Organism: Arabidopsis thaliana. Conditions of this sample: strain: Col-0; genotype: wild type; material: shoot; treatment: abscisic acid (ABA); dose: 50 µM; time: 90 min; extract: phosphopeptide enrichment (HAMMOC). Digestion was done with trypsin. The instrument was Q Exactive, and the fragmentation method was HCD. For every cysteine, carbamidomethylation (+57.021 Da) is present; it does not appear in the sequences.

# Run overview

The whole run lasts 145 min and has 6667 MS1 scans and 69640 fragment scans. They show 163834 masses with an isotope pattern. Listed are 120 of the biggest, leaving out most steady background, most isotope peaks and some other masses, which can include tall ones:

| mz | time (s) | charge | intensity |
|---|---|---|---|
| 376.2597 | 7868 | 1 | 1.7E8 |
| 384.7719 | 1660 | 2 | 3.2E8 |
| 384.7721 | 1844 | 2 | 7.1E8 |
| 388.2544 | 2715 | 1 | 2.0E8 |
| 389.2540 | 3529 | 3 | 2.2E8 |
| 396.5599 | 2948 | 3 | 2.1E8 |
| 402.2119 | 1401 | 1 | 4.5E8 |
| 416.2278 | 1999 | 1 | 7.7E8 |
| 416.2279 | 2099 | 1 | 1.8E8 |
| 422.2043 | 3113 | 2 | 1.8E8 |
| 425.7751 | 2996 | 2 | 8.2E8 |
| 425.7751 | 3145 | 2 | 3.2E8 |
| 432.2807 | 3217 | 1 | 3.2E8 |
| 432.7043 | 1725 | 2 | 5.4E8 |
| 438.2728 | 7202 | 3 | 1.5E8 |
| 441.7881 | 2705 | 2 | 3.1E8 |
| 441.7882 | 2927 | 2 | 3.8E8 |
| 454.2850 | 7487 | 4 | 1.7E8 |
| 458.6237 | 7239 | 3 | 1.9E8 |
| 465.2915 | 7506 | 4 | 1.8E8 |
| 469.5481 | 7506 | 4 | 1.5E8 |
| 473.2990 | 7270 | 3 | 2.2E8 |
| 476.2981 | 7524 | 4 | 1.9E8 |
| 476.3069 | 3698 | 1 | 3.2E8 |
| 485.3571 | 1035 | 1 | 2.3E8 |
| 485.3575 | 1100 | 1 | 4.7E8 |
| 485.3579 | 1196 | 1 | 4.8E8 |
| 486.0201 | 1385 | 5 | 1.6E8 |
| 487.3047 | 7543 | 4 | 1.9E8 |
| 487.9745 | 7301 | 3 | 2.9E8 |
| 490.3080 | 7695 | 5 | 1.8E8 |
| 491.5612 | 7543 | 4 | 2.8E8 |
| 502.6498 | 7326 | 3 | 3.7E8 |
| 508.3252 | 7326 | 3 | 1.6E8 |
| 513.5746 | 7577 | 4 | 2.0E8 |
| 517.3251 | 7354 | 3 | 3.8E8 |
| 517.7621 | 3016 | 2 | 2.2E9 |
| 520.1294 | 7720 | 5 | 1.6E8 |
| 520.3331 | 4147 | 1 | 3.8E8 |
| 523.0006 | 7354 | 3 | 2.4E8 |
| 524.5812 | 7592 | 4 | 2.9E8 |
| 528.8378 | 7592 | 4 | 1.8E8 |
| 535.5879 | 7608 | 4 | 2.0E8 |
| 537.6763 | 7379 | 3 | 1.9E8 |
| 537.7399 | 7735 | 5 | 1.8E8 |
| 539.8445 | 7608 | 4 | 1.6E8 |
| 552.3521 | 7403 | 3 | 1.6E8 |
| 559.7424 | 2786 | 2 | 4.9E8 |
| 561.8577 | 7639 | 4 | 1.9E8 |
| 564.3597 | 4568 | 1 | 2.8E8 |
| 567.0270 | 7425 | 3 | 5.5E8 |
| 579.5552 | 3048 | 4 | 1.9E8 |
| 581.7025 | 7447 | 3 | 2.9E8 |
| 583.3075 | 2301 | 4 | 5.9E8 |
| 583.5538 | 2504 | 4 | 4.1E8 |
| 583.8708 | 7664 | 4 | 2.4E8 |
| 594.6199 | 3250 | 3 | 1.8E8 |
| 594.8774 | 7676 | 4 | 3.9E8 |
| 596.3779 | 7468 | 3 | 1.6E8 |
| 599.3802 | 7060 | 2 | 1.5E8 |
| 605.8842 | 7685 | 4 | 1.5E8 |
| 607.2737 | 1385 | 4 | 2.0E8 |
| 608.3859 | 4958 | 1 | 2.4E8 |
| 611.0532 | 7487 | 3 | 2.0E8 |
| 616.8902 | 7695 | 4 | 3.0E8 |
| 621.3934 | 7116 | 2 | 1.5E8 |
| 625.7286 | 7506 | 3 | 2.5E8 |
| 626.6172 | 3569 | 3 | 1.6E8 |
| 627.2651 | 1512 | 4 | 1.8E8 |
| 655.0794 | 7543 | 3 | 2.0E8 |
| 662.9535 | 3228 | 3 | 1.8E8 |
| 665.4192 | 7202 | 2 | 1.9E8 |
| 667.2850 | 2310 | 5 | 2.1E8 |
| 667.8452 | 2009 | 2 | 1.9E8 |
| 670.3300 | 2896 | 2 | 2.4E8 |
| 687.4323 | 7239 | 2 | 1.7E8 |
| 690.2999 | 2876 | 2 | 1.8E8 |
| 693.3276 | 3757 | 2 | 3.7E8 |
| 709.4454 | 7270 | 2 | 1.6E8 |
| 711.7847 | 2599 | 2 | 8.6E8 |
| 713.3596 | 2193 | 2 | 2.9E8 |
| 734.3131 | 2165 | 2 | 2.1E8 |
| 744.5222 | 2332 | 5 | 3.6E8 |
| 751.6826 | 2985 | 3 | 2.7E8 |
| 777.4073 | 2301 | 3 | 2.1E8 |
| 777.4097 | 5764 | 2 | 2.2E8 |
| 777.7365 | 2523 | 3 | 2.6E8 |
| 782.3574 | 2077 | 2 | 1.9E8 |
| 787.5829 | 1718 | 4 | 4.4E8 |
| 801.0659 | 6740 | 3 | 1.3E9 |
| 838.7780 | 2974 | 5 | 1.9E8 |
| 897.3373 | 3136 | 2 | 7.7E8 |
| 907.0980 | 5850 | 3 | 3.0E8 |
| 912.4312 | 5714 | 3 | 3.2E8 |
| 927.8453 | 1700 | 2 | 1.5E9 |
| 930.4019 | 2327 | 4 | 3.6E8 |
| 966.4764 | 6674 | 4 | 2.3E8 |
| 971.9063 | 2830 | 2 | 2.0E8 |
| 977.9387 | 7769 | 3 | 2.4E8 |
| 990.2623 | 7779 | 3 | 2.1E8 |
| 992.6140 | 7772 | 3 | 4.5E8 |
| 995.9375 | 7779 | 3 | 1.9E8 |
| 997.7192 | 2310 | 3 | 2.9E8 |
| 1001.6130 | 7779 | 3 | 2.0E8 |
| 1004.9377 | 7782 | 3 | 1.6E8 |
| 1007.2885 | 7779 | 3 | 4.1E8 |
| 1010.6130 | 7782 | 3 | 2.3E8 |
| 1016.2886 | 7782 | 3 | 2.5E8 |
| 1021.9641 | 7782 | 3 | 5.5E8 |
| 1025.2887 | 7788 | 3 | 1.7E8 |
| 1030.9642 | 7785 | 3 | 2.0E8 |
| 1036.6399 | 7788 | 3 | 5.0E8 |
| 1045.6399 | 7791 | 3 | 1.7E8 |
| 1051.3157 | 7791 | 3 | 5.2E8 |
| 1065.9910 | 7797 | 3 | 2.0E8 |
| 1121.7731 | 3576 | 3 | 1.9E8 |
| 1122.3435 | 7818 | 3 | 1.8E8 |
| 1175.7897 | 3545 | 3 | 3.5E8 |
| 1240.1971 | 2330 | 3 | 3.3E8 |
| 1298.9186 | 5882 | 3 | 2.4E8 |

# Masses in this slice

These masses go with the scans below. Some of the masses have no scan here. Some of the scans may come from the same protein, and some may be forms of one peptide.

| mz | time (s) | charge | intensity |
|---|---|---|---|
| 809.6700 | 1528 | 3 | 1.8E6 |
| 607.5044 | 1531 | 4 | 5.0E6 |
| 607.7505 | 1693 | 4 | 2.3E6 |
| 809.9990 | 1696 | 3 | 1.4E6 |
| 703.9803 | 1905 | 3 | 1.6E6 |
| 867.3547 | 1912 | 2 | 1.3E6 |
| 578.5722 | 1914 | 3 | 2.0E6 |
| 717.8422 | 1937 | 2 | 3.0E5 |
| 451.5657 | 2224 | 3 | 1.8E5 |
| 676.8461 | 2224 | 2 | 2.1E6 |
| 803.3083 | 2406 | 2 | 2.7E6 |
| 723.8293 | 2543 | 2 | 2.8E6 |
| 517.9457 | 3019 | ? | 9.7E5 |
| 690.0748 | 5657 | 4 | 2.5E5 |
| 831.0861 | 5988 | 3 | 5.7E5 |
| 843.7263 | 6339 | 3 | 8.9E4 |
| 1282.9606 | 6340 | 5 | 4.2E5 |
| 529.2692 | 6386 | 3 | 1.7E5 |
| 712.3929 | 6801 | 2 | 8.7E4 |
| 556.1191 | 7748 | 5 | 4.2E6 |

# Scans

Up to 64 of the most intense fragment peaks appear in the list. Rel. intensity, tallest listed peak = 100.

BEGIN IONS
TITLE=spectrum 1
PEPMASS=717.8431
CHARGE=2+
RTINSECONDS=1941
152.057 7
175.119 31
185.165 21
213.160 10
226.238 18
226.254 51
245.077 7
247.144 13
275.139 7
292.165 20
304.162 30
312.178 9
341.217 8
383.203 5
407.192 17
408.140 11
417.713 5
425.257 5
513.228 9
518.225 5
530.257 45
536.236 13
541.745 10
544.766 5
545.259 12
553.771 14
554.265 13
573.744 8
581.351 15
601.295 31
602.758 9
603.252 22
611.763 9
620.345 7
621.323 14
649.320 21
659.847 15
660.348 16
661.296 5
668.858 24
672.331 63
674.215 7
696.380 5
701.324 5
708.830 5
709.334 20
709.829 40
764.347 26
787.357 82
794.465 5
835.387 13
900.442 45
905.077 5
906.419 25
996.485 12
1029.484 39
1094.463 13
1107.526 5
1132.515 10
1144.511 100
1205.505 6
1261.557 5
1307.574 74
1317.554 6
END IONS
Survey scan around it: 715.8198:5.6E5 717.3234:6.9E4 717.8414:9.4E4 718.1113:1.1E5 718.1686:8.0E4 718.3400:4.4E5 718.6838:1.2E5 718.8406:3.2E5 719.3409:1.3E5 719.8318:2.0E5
Fragment assignments: none made
Leading candidate: unassigned

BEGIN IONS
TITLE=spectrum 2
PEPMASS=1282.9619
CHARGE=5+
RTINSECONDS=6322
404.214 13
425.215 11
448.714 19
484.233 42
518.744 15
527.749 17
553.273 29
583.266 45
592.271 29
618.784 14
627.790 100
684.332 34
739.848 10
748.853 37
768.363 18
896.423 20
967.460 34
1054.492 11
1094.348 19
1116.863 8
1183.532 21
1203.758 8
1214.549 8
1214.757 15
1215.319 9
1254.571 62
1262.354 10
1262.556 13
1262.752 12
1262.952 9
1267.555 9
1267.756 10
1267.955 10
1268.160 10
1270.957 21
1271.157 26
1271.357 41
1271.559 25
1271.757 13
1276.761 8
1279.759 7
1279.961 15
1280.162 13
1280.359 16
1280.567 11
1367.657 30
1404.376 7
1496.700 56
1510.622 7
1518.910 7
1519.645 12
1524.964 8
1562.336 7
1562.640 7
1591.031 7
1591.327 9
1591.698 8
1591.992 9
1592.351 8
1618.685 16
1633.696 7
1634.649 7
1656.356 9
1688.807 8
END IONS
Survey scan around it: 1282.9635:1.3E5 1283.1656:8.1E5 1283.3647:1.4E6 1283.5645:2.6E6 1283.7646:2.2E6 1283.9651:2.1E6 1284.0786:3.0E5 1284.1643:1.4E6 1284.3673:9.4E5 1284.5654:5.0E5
Fragment assignments: none made
Leading candidate: unknown

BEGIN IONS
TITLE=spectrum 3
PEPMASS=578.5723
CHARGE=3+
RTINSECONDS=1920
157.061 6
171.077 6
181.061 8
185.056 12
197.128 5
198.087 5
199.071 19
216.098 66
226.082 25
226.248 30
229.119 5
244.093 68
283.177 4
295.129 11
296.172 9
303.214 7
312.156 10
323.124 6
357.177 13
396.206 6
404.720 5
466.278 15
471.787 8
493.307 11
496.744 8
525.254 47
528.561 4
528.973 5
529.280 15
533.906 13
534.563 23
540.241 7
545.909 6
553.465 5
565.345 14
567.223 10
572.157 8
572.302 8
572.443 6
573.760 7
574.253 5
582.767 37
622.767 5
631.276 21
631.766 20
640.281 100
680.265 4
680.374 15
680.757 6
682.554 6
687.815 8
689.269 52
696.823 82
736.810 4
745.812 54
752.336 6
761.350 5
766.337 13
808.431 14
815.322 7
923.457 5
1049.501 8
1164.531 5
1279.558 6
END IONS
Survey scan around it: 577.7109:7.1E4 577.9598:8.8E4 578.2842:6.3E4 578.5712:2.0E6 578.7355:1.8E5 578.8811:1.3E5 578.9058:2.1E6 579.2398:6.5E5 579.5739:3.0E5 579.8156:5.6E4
Fragment assignments: 303.214 y2 | 466.278 y3 | 565.345 y4 | 283.177 y4 2+ | 680.374 y5 | 808.431 y6 | 404.720 y6 2+ | 923.457 y7 | 689.269 y11 2+ | 745.812 y12 2+ | 244.093 b2 | 357.177 b3 | 396.206 y6-NH3 2+ | 496.744 y8-H3PO4 2+ | 1049.501 y9-H3PO4 | 525.254 y9-H3PO4 2+ | 1164.531 y10-H3PO4 | 582.767 y10-H3PO4 2+ | 1279.558 y11-H3PO4 | 640.281 y11-H3PO4 2+ | 680.265 y11-H2O 2+ | 680.757 y11-NH3 2+ | 696.823 y12-H3PO4 2+ | 736.810 y12-H2O 2+ | 761.350 y13-H3PO4 2+ | 226.082 b2-H2O | 216.098 a2 | 545.909 prec-H3PO4 3+ | 229.119 int. ID
Leading candidate: NEIDDGS(ph)DQDVYRK
Confidence: 0.99
From: Zinc finger transcription factor YY1 (YY1, Q2V3L3)

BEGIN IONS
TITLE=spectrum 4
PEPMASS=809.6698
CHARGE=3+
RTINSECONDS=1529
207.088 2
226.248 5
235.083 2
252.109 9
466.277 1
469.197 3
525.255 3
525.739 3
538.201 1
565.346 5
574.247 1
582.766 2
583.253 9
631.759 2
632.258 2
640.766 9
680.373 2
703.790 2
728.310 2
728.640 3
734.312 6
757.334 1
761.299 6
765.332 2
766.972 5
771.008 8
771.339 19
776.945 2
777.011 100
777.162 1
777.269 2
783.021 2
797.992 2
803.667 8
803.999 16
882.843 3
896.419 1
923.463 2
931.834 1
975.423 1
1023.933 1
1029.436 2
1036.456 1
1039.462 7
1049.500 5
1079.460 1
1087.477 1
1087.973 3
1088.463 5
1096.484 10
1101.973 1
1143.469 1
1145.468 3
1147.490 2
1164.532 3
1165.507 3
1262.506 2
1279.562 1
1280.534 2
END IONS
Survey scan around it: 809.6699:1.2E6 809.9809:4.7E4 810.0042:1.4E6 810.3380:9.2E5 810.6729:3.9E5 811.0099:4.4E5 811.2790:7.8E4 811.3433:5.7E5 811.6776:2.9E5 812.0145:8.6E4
Relative to scan 3, this peptide measures about 693.29 Da heavier. Recurring here: scan 3's y3, y4, y5 and y7.
Fragment assignments: 466.277 y3 | 565.346 y4 | 680.373 y5 | 923.463 y7 | 1147.490 y9 | 574.247 y9 2+ | 1262.506 y10 | 631.759 y10 2+ | 1145.468 y19 2+ | 252.109 b2 | 538.201 b5 | 469.197 b8 2+ | 525.739 b9 2+ | 1165.507 b10 | 583.253 b10 2+ | 1280.534 b11 | 640.766 b11 2+ | 931.834 b16 2+ | 1049.500 y9-H3PO4 | 525.255 y9-H3PO4 2+ | 1164.532 y10-H3PO4 | 582.766 y10-H3PO4 2+ | 1279.562 y11-H3PO4 | 896.419 y15-H3PO4 2+ | 1039.462 y18-H3PO4 2+ | 1096.484 y19-H3PO4 2+ | 235.083 b2-NH3 | 632.258 b11-NH3 2+ | 703.790 b13-H3PO4 2+ | 761.299 b14-H3PO4 2+ | 882.843 b16-H3PO4 2+ | 777.011 prec-H3PO4 3+ | 803.667 prec-H2O 3+ | 803.999 prec-NH3 3+
Leading candidate: HNGNDRNEIDDGS(ph)DQDVYRK
Confidence: 0.99
From: Zinc finger transcription factor YY1 (YY1, Q2V3L3)

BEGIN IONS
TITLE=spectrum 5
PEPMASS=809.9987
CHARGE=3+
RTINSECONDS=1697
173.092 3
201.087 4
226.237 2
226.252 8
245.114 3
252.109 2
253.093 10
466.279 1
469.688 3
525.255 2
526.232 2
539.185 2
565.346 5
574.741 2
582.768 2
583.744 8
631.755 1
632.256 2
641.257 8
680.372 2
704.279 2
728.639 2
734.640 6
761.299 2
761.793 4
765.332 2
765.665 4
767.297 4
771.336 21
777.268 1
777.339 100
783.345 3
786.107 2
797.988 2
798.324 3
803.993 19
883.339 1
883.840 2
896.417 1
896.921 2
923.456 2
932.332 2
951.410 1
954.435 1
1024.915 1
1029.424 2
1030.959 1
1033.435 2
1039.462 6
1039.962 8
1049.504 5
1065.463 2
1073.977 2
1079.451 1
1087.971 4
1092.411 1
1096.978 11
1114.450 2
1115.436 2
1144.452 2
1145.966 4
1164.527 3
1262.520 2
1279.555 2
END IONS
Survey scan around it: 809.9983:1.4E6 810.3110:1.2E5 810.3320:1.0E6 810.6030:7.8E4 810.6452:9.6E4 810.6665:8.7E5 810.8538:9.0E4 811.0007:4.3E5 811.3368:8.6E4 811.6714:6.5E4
Relative to scan 4, this peptide measures about 0.99 Da heavier. Shared peaks include that scan's y3, y4, y5, y7, y10 and y10 2+. Shifted by that mass, divided by the ion's charge: scan 4's b2 to 253.093, b5 to 539.185, b8 2+ to 469.688, b9 2+ to 526.232, b10 2+ to 583.744.
Fragment assignments: 466.279 y3 | 565.346 y4 | 680.372 y5 | 923.456 y7 | 1262.520 y10 | 631.755 y10 2+ | 1145.966 y19 2+ | 253.093 b2 | 539.185 b5 | 469.688 b8 2+ | 526.232 b9 2+ | 583.744 b10 2+ | 641.257 b11 2+ | 932.332 b16 2+ | 1049.504 y9-H3PO4 | 525.255 y9-H3PO4 2+ | 1164.527 y10-H3PO4 | 582.768 y10-H3PO4 2+ | 1279.555 y11-H3PO4 | 896.417 y15-H3PO4 2+ | 1039.462 y18-H3PO4 2+ | 1079.451 y18-H2O 2+ | 1096.978 y19-H3PO4 2+ | 1033.435 b9-H2O | 574.741 b10-H2O 2+ | 632.256 b11-H2O 2+ | 704.279 b13-H3PO4 2+ | 761.793 b14-H3PO4 2+ | 883.339 b16-H3PO4 2+ | 777.339 prec-H3PO4 3+ | 803.993 prec-H2O 3+ | 883.840 b16-H3PO4 2+ isotope | 896.921 y15-H3PO4 2+ isotope | 1039.962 y18-H3PO4 2+ isotope
Leading candidate: HN(deam)GNDRNEIDDGS(ph)DQDVYRK
Confidence: 0.90
From: Zinc finger transcription factor YY1 (YY1, Q2V3L3)

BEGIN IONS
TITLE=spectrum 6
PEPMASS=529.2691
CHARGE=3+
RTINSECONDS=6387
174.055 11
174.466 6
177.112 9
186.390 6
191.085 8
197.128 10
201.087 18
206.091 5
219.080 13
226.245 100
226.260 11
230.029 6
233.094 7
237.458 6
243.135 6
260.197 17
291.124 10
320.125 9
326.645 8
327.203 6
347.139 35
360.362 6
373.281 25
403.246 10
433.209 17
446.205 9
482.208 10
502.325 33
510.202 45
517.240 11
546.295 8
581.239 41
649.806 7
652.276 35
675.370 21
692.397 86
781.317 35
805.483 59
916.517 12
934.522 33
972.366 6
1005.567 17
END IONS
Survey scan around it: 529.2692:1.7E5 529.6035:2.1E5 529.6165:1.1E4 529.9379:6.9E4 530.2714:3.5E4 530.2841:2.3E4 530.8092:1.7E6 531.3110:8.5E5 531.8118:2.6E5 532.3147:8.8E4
Fragment assignments: 260.197 y2 | 373.281 y3 | 502.325 y4 | 692.397 y5 | 805.483 y6 | 403.246 y6 2+ | 934.522 y7 | 1005.567 y8 | 219.080 b2 | 347.139 b3 | 510.202 b4 | 581.239 b5 | 652.276 b6 | 781.317 b7 | 675.370 y5-NH3 | 916.517 y7-H2O | 446.205 b4-CH4SO | 517.240 b5-CH4SO | 191.085 a2 | 482.208 a4 | 201.087 int. AE | 243.135 int. EL | 320.125 int. W(kyn)E | 433.209 int. ELW(kyn) | 546.295 int. LW(kyn)EL
Leading candidate: M(ox)AQYAAELW(kyn)ELLK
Confidence: 0.90
From: Ferredoxin--NADP reductase, leaf isozyme 2, chloroplastic (LFNR2, Q8W493)

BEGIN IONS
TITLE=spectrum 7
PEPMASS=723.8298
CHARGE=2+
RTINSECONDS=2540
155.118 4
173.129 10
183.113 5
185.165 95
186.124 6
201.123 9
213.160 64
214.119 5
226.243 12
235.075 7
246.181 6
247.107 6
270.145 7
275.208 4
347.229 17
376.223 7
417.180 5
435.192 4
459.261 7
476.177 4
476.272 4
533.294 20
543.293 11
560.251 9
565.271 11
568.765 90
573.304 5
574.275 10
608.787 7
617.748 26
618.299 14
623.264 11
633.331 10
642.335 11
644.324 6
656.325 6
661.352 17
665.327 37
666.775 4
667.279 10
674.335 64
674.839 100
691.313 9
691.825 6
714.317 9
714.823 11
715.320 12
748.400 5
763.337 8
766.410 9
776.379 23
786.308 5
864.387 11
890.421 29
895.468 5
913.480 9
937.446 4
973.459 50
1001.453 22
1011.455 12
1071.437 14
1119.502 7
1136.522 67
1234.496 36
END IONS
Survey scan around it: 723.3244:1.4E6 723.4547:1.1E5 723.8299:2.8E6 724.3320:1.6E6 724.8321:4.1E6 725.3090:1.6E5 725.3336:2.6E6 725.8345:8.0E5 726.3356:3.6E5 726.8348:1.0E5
Fragment assignments: 246.181 y2 | 347.229 y3 | 476.272 y4 | 533.294 y5 | 661.352 y6 | 776.379 y7 | 890.421 y8 | 1071.437 y9 | 1234.496 y10 | 617.748 y10 2+ | 213.160 b2 | 376.223 b3 | 786.308 b6 | 644.324 y6-NH3 | 973.459 y9-H3PO4 | 1136.522 y10-H3PO4 | 568.765 y10-H3PO4 2+ | 618.299 y11-H3PO4 2+ | 459.261 b4-H3PO4 | 573.304 b5-H3PO4 | 185.165 a2 | 674.839 prec-H3PO4 2+ | 714.823 prec-H2O 2+ | 715.320 prec-NH3 2+ | 173.129 int. TV-CO | 183.113 int. TV-H2O | 201.123 int. TV
Leading candidate: LVYT(ph)NDQGETVK
Confidence: 0.99
From: Ferredoxin--NADP reductase, leaf isozyme 2, chloroplastic (LFNR2, Q8W493)

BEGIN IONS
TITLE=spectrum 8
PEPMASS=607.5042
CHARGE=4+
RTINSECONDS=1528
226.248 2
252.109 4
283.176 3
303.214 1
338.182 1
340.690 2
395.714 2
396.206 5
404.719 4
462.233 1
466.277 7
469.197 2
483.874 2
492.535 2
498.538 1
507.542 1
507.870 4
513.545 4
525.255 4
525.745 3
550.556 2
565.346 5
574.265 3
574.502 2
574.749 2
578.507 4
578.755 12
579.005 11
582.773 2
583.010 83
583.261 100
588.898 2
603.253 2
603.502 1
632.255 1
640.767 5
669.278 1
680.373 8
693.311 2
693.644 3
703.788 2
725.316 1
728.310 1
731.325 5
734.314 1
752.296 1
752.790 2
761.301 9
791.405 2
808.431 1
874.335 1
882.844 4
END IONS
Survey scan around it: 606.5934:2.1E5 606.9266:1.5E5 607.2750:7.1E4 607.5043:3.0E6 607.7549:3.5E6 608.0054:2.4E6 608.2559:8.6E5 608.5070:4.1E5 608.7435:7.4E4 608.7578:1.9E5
Same neutral mass as scan 4, in a different charge state and at about the same time. The peaks in common include that scan's b2, b8 2+, b11 2+, y3, y4 and y5.
Fragment assignments: 303.214 y2 | 466.277 y3 | 565.346 y4 | 283.176 y4 2+ | 680.373 y5 | 340.690 y5 2+ | 808.431 y6 | 404.719 y6 2+ | 462.233 y7 2+ | 252.109 b2 | 469.197 b8 2+ | 640.767 b11 2+ | 669.278 b12 2+ | 791.405 y6-NH3 | 395.714 y6-H2O 2+ | 396.206 y6-NH3 2+ | 525.255 y9-H3PO4 2+ | 582.773 y10-H3PO4 2+ | 632.255 b11-NH3 2+ | 703.788 b13-H3PO4 2+ | 761.301 b14-H3PO4 2+ | 882.844 b16-H3PO4 2+ | 583.010 prec-H3PO4 4+ | 603.253 prec-NH3 4+ | 583.261 prec-H3PO4 4+ isotope | 603.502 prec-NH3 4+ isotope
Leading candidate: HNGNDRNEIDDGS(ph)DQDVYRK
Confidence: 0.99
From: Zinc finger transcription factor YY1 (YY1, Q2V3L3)

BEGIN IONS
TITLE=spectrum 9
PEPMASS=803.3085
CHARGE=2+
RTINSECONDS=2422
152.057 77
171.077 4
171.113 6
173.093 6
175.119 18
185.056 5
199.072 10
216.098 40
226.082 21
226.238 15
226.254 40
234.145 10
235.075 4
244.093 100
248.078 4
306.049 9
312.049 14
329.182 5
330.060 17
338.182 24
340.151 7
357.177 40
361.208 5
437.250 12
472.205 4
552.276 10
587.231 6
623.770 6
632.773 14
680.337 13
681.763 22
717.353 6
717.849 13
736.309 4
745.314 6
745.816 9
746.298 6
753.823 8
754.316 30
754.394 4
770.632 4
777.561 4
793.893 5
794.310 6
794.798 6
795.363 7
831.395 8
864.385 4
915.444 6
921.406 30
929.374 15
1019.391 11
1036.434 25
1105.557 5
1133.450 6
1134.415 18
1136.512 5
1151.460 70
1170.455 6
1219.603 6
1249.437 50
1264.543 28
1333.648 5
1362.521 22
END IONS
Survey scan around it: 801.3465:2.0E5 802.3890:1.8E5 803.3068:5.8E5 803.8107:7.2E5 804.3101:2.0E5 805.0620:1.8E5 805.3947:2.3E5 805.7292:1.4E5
Against scan 3, the neutral mass is about 128.09 Da lighter. The peaks in common include that scan's b2 and b3. Shifted by that mass: that scan's y2 to 175.119 (y1 here), y3 to 338.182 (y2 here), y4 to 437.250 (y3 here), y5 to 552.276 (y4 here), y6 to 680.337 (y5 here).
Fragment assignments: 175.119 y1 | 338.182 y2 | 437.250 y3 | 552.276 y4 | 680.337 y5 | 795.363 y6 | 1019.391 y8 | 1134.415 y9 | 1249.437 y10 | 1362.521 y11 | 681.763 y11 2+ | 244.093 b2 | 357.177 b3 | 472.205 b4 | 587.231 b5 | 864.385 y7-H3PO4 | 921.406 y8-H3PO4 | 1036.434 y9-H3PO4 | 1151.460 y10-H3PO4 | 1264.543 y11-H3PO4 | 632.773 y11-H3PO4 2+ | 226.082 b2-H2O | 340.151 b3-NH3 | 1170.455 b11-H3PO4 | 216.098 a2 | 329.182 a3 | 754.316 prec-H3PO4 2+ | 794.798 prec-NH3 2+
Leading candidate: NEIDDGS(ph)DQDVYR
Confidence: 0.99
From: Zinc finger transcription factor YY1 (YY1, Q2V3L3)

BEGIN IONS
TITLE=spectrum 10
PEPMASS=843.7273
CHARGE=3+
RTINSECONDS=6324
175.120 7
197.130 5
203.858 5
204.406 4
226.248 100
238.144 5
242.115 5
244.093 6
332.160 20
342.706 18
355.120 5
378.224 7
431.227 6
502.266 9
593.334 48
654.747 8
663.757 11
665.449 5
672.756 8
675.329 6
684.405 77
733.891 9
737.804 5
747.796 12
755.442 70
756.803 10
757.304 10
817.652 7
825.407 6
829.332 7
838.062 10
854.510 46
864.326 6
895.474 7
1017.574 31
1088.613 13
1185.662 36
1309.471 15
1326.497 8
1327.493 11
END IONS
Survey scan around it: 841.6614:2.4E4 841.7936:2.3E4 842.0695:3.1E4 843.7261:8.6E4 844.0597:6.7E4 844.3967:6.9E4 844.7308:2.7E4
Fragment assignments: 175.120 y1 | 684.405 y6 | 342.706 y6 2+ | 755.442 y7 | 378.224 y7 2+ | 854.510 y8 | 1017.574 y9 | 1088.613 y10 | 1185.662 y11 | 593.334 y11 2+ | 244.093 b2 | 672.756 b11 2+ | 756.803 b13 2+ | 1326.497 b11-H2O | 1327.493 b11-NH3 | 663.757 b11-H2O 2+ | 747.796 b13-H2O 2+ | 829.332 b14-H2O 2+ | 332.160 int. PAY | 431.227 int. PAYV | 502.266 int. PAYVA | 757.304 b13 2+ isotope
Leading candidate: QDGLFHT(ph)FCGTPAYVAPEVLAR
Confidence: 0.75
Other possibilities: QDGLFHTFCGT(ph)PAYVAPEVLAR - 0.15
The site of the modification is ambiguous.
From: CBL-interacting serine/threonine-protein kinase 19 (CIPK19, Q9FJ55) (or a close relative)

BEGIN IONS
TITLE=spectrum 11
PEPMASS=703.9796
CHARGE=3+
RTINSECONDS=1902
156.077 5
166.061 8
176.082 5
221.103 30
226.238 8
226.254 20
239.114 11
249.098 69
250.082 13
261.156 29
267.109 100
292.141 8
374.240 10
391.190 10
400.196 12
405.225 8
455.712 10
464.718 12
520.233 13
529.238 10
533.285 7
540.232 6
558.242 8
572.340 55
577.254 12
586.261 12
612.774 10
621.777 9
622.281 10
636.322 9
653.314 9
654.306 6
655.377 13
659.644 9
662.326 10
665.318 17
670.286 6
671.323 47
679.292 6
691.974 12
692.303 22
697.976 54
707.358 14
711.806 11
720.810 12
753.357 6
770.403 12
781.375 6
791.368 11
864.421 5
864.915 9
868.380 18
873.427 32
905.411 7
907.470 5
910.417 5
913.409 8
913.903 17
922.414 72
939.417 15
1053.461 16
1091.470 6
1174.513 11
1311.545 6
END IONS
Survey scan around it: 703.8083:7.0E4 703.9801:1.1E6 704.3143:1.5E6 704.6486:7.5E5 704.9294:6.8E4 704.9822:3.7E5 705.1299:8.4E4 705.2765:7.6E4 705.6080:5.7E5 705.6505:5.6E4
Fragment assignments: 261.156 y2 | 374.240 y3 | 572.340 y5 | 753.357 y6 | 868.380 y7 | 939.417 y8 | 1053.461 y9 | 1311.545 y11 | 922.414 y16 2+ | 267.109 b2 | 558.242 b5 | 671.323 b6 | 400.196 b7 2+ | 464.718 b8 2+ | 529.238 b9 2+ | 586.261 b10 2+ | 621.777 b11 2+ | 679.292 b12 2+ | 655.377 y6-H3PO4 | 770.403 y7-H3PO4 | 873.427 y16-H3PO4 2+ | 913.409 y16-H2O 2+ | 913.903 y16-NH3 2+ | 249.098 b2-H2O | 540.232 b5-H2O | 653.314 b6-H2O | 781.375 b7-H2O | 391.190 b7-H2O 2+ | 910.417 b8-H2O | 455.712 b8-H2O 2+ | 520.233 b9-H2O 2+ | 577.254 b10-H2O 2+ | 612.774 b11-H2O 2+ | 670.286 b12-H2O 2+ | 720.810 b13-H3PO4 2+ | 239.114 a2 | 697.976 prec-H2O 3+ | 292.141 int. HPG | 405.225 int. PGHL | 533.285 int. PGHLQ | 662.326 int. PGHLQE | 622.281 b11 2+ isotope
Leading candidate: EHPGHLQEENADT(ph)PTLNK
Confidence: 0.99
From: Zinc finger transcription factor YY1 (YY1, Q2V3L3)

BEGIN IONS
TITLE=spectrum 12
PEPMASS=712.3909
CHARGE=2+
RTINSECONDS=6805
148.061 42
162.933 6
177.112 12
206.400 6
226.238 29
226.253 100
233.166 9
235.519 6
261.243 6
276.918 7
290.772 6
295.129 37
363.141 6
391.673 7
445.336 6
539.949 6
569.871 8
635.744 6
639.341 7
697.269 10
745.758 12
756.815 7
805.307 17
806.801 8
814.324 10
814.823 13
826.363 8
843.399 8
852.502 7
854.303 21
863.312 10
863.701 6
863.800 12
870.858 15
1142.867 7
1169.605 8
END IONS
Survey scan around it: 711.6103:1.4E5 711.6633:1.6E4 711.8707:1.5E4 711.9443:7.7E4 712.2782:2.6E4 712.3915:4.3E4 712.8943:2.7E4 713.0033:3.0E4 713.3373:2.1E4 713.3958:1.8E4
Fragment assignments: none made
Leading candidate: no peptide assigned

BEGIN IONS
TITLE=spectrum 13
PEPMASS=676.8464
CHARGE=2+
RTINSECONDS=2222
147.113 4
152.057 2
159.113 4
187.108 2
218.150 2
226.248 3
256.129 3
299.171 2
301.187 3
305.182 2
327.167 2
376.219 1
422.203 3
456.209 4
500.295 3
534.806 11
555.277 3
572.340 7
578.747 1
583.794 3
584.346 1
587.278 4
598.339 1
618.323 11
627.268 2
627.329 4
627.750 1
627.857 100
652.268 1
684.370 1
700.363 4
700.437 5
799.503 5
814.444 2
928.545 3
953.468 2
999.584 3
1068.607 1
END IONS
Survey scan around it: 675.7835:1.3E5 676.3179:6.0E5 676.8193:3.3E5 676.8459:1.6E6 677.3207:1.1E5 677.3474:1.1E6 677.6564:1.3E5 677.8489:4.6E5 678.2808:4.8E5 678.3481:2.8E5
Fragment assignments: 147.113 y1 | 218.150 y2 | 305.182 y3 | 376.219 y4 | 572.340 y6 | 700.437 y7 | 799.503 y8 | 928.545 y9 | 999.584 y10 | 500.295 y10 2+ | 583.794 y11 2+ | 187.108 b2 | 1068.607 y11-H3PO4 | 534.806 y11-H3PO4 2+ | 584.346 y12-H3PO4 2+ | 256.129 b3-H3PO4 | 327.167 b4-H3PO4 | 456.209 b5-H3PO4 | 555.277 b6-H3PO4 | 159.113 a2 | 627.857 prec-H3PO4 2+
Leading candidate: SVS(ph)AEVKPVASAK
Confidence: 0.99
From: T12C22.11 protein (T12C22.11, Q9LPE7)

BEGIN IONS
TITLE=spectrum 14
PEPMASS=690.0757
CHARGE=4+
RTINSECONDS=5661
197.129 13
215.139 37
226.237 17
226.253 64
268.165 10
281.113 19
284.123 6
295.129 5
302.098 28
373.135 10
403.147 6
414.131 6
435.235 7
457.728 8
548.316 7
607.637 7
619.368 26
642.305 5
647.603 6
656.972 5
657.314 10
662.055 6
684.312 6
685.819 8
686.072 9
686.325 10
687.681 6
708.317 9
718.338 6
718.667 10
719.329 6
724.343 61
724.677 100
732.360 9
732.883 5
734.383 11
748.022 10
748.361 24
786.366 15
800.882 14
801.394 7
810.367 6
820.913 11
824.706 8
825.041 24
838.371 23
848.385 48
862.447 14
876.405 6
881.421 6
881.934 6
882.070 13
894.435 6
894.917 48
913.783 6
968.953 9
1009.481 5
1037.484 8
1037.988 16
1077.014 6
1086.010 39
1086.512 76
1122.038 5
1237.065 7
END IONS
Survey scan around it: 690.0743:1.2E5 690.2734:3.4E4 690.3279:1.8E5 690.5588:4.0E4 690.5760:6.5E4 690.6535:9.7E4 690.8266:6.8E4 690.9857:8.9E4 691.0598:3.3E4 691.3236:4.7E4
Fragment assignments: 435.235 y3 | 548.316 y4 | 734.383 y6 | 862.447 y7 | 732.360 y12 2+ | 800.882 y13 2+ | 1037.484 y17 2+ | 1086.010 y18 2+ | 724.343 y18 3+ | 748.022 y19 3+ | 786.366 y20 3+ | 824.706 y21 3+ | 848.385 y22 3+ | 882.070 y23 3+ | 215.139 b2 | 1077.014 y18-H2O 2+ | 197.129 b2-H2O | 268.165 b3-H2O | 685.819 prec-NH3 4+ | 284.123 int. DAP | 302.098 int. ADD | 373.135 int. ADDA | 403.147 int. TADD | 686.072 prec-NH3 4+ isotope | 686.325 prec-NH3 4+ 2nd isotope | 724.677 y18 3+ isotope | 748.361 y19 3+ isotope | 1037.988 y17 2+ isotope | 1086.512 y18 2+ isotope
Leading candidate: ITADDAPGETWHMVFSHQGEIPYR
Confidence: 0.99
From: Ferredoxin--NADP reductase, leaf isozyme 2, chloroplastic (LFNR2, Q8W493)

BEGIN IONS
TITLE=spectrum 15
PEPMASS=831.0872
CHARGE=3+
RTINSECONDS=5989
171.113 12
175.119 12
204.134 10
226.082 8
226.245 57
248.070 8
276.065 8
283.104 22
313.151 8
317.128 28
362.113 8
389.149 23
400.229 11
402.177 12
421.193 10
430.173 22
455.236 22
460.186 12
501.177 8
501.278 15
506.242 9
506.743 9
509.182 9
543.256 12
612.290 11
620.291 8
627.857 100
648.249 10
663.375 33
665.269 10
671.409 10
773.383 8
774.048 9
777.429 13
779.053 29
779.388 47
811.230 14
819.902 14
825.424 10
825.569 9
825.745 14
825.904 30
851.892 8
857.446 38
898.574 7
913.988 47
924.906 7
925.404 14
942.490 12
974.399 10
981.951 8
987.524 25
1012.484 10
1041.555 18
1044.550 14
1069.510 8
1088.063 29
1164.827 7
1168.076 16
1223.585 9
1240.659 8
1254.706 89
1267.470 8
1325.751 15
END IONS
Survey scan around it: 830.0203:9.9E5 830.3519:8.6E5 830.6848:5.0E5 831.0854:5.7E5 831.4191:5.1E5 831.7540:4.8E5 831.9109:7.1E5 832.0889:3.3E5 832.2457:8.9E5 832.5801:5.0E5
Fragment assignments: 204.134 y2 | 671.409 y7 | 898.574 y9 | 1254.706 y13 | 627.857 y13 2+ | 1325.751 y14 | 663.375 y14 2+ | 777.429 y16 2+ | 857.446 y17 2+ | 913.988 y18 2+ | 987.524 y19 2+ | 1044.550 y20 2+ | 1088.063 y21 2+ | 1168.076 y22 2+ | 779.053 y22 3+ | 317.128 b3 | 665.269 b6 | 501.177 b5-NH3 | 648.249 b6-NH3 | 248.070 int. CS | 276.065 int. CD | 313.151 int. APGS | 362.113 int. CSN | 389.149 int. LCD | 421.193 int. FLC | 460.186 int. CDLA | 509.182 int. CSNF | 779.388 y22 3+ isotope
Leading candidate: GVCSNFLCDLAPGSDVKLTGPVGK
Confidence: 0.99
From: Ferredoxin--NADP reductase, leaf isozyme 2, chloroplastic (LFNR2, Q8W493)

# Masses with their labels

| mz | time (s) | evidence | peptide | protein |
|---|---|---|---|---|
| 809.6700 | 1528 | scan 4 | HNGNDRNEIDDGS(ph)DQDVYRK | YY1 |
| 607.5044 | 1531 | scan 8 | HNGNDRNEIDDGS(ph)DQDVYRK | YY1 |
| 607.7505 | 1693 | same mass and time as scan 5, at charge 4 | HN(deam)GNDRNEIDDGS(ph)DQDVYRK | YY1 |
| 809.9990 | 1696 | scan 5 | HN(deam)GNDRNEIDDGS(ph)DQDVYRK | YY1 |
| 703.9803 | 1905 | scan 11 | EHPGHLQEENADT(ph)PTLNK | YY1 |
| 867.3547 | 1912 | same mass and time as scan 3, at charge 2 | NEIDDGS(ph)DQDVYRK | YY1 |
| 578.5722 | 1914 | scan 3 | NEIDDGS(ph)DQDVYRK | YY1 |
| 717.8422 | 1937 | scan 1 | no label | - |
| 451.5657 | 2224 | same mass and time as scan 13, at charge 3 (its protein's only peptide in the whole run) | SVS(ph)AEVKPVASAK | T12C22.11 (rests on one peptide) |
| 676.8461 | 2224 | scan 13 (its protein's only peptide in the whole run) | SVS(ph)AEVKPVASAK | T12C22.11 (rests on one peptide) |
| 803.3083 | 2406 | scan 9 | NEIDDGS(ph)DQDVYR | YY1 |
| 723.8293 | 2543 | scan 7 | LVYT(ph)NDQGETVK | LFNR2 |
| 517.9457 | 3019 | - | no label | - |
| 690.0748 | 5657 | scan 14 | ITADDAPGETWHMVFSHQGEIPYR | LFNR2 |
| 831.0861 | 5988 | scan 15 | GVCSNFLCDLAPGSDVKLTGPVGK | LFNR2 |
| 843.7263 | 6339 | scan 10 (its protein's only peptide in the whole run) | QDGLFHT(ph)FCGTPAYVAPEVLAR (site uncertain) | CIPK19 (or a close relative) (rests on one peptide) |
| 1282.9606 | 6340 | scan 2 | no label | - |
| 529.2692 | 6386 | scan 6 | M(ox)AQYAAELW(kyn)ELLK | LFNR2 |
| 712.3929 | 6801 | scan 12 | no label | - |
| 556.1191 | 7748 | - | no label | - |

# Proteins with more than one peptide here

- Scans 3, 4, 5, 8, 9 and 11: 4 peptides of Zinc finger transcription factor YY1 (YY1, Q2V3L3). These scans cover residues 254-291 of its 387 residues.
- Scans 6, 7, 14 and 15: 4 peptides of Ferredoxin--NADP reductase, leaf isozyme 2, chloroplastic (LFNR2, Q8W493). These scans cover residues 103-126, 173-208 and 306-318 of its 369 residues.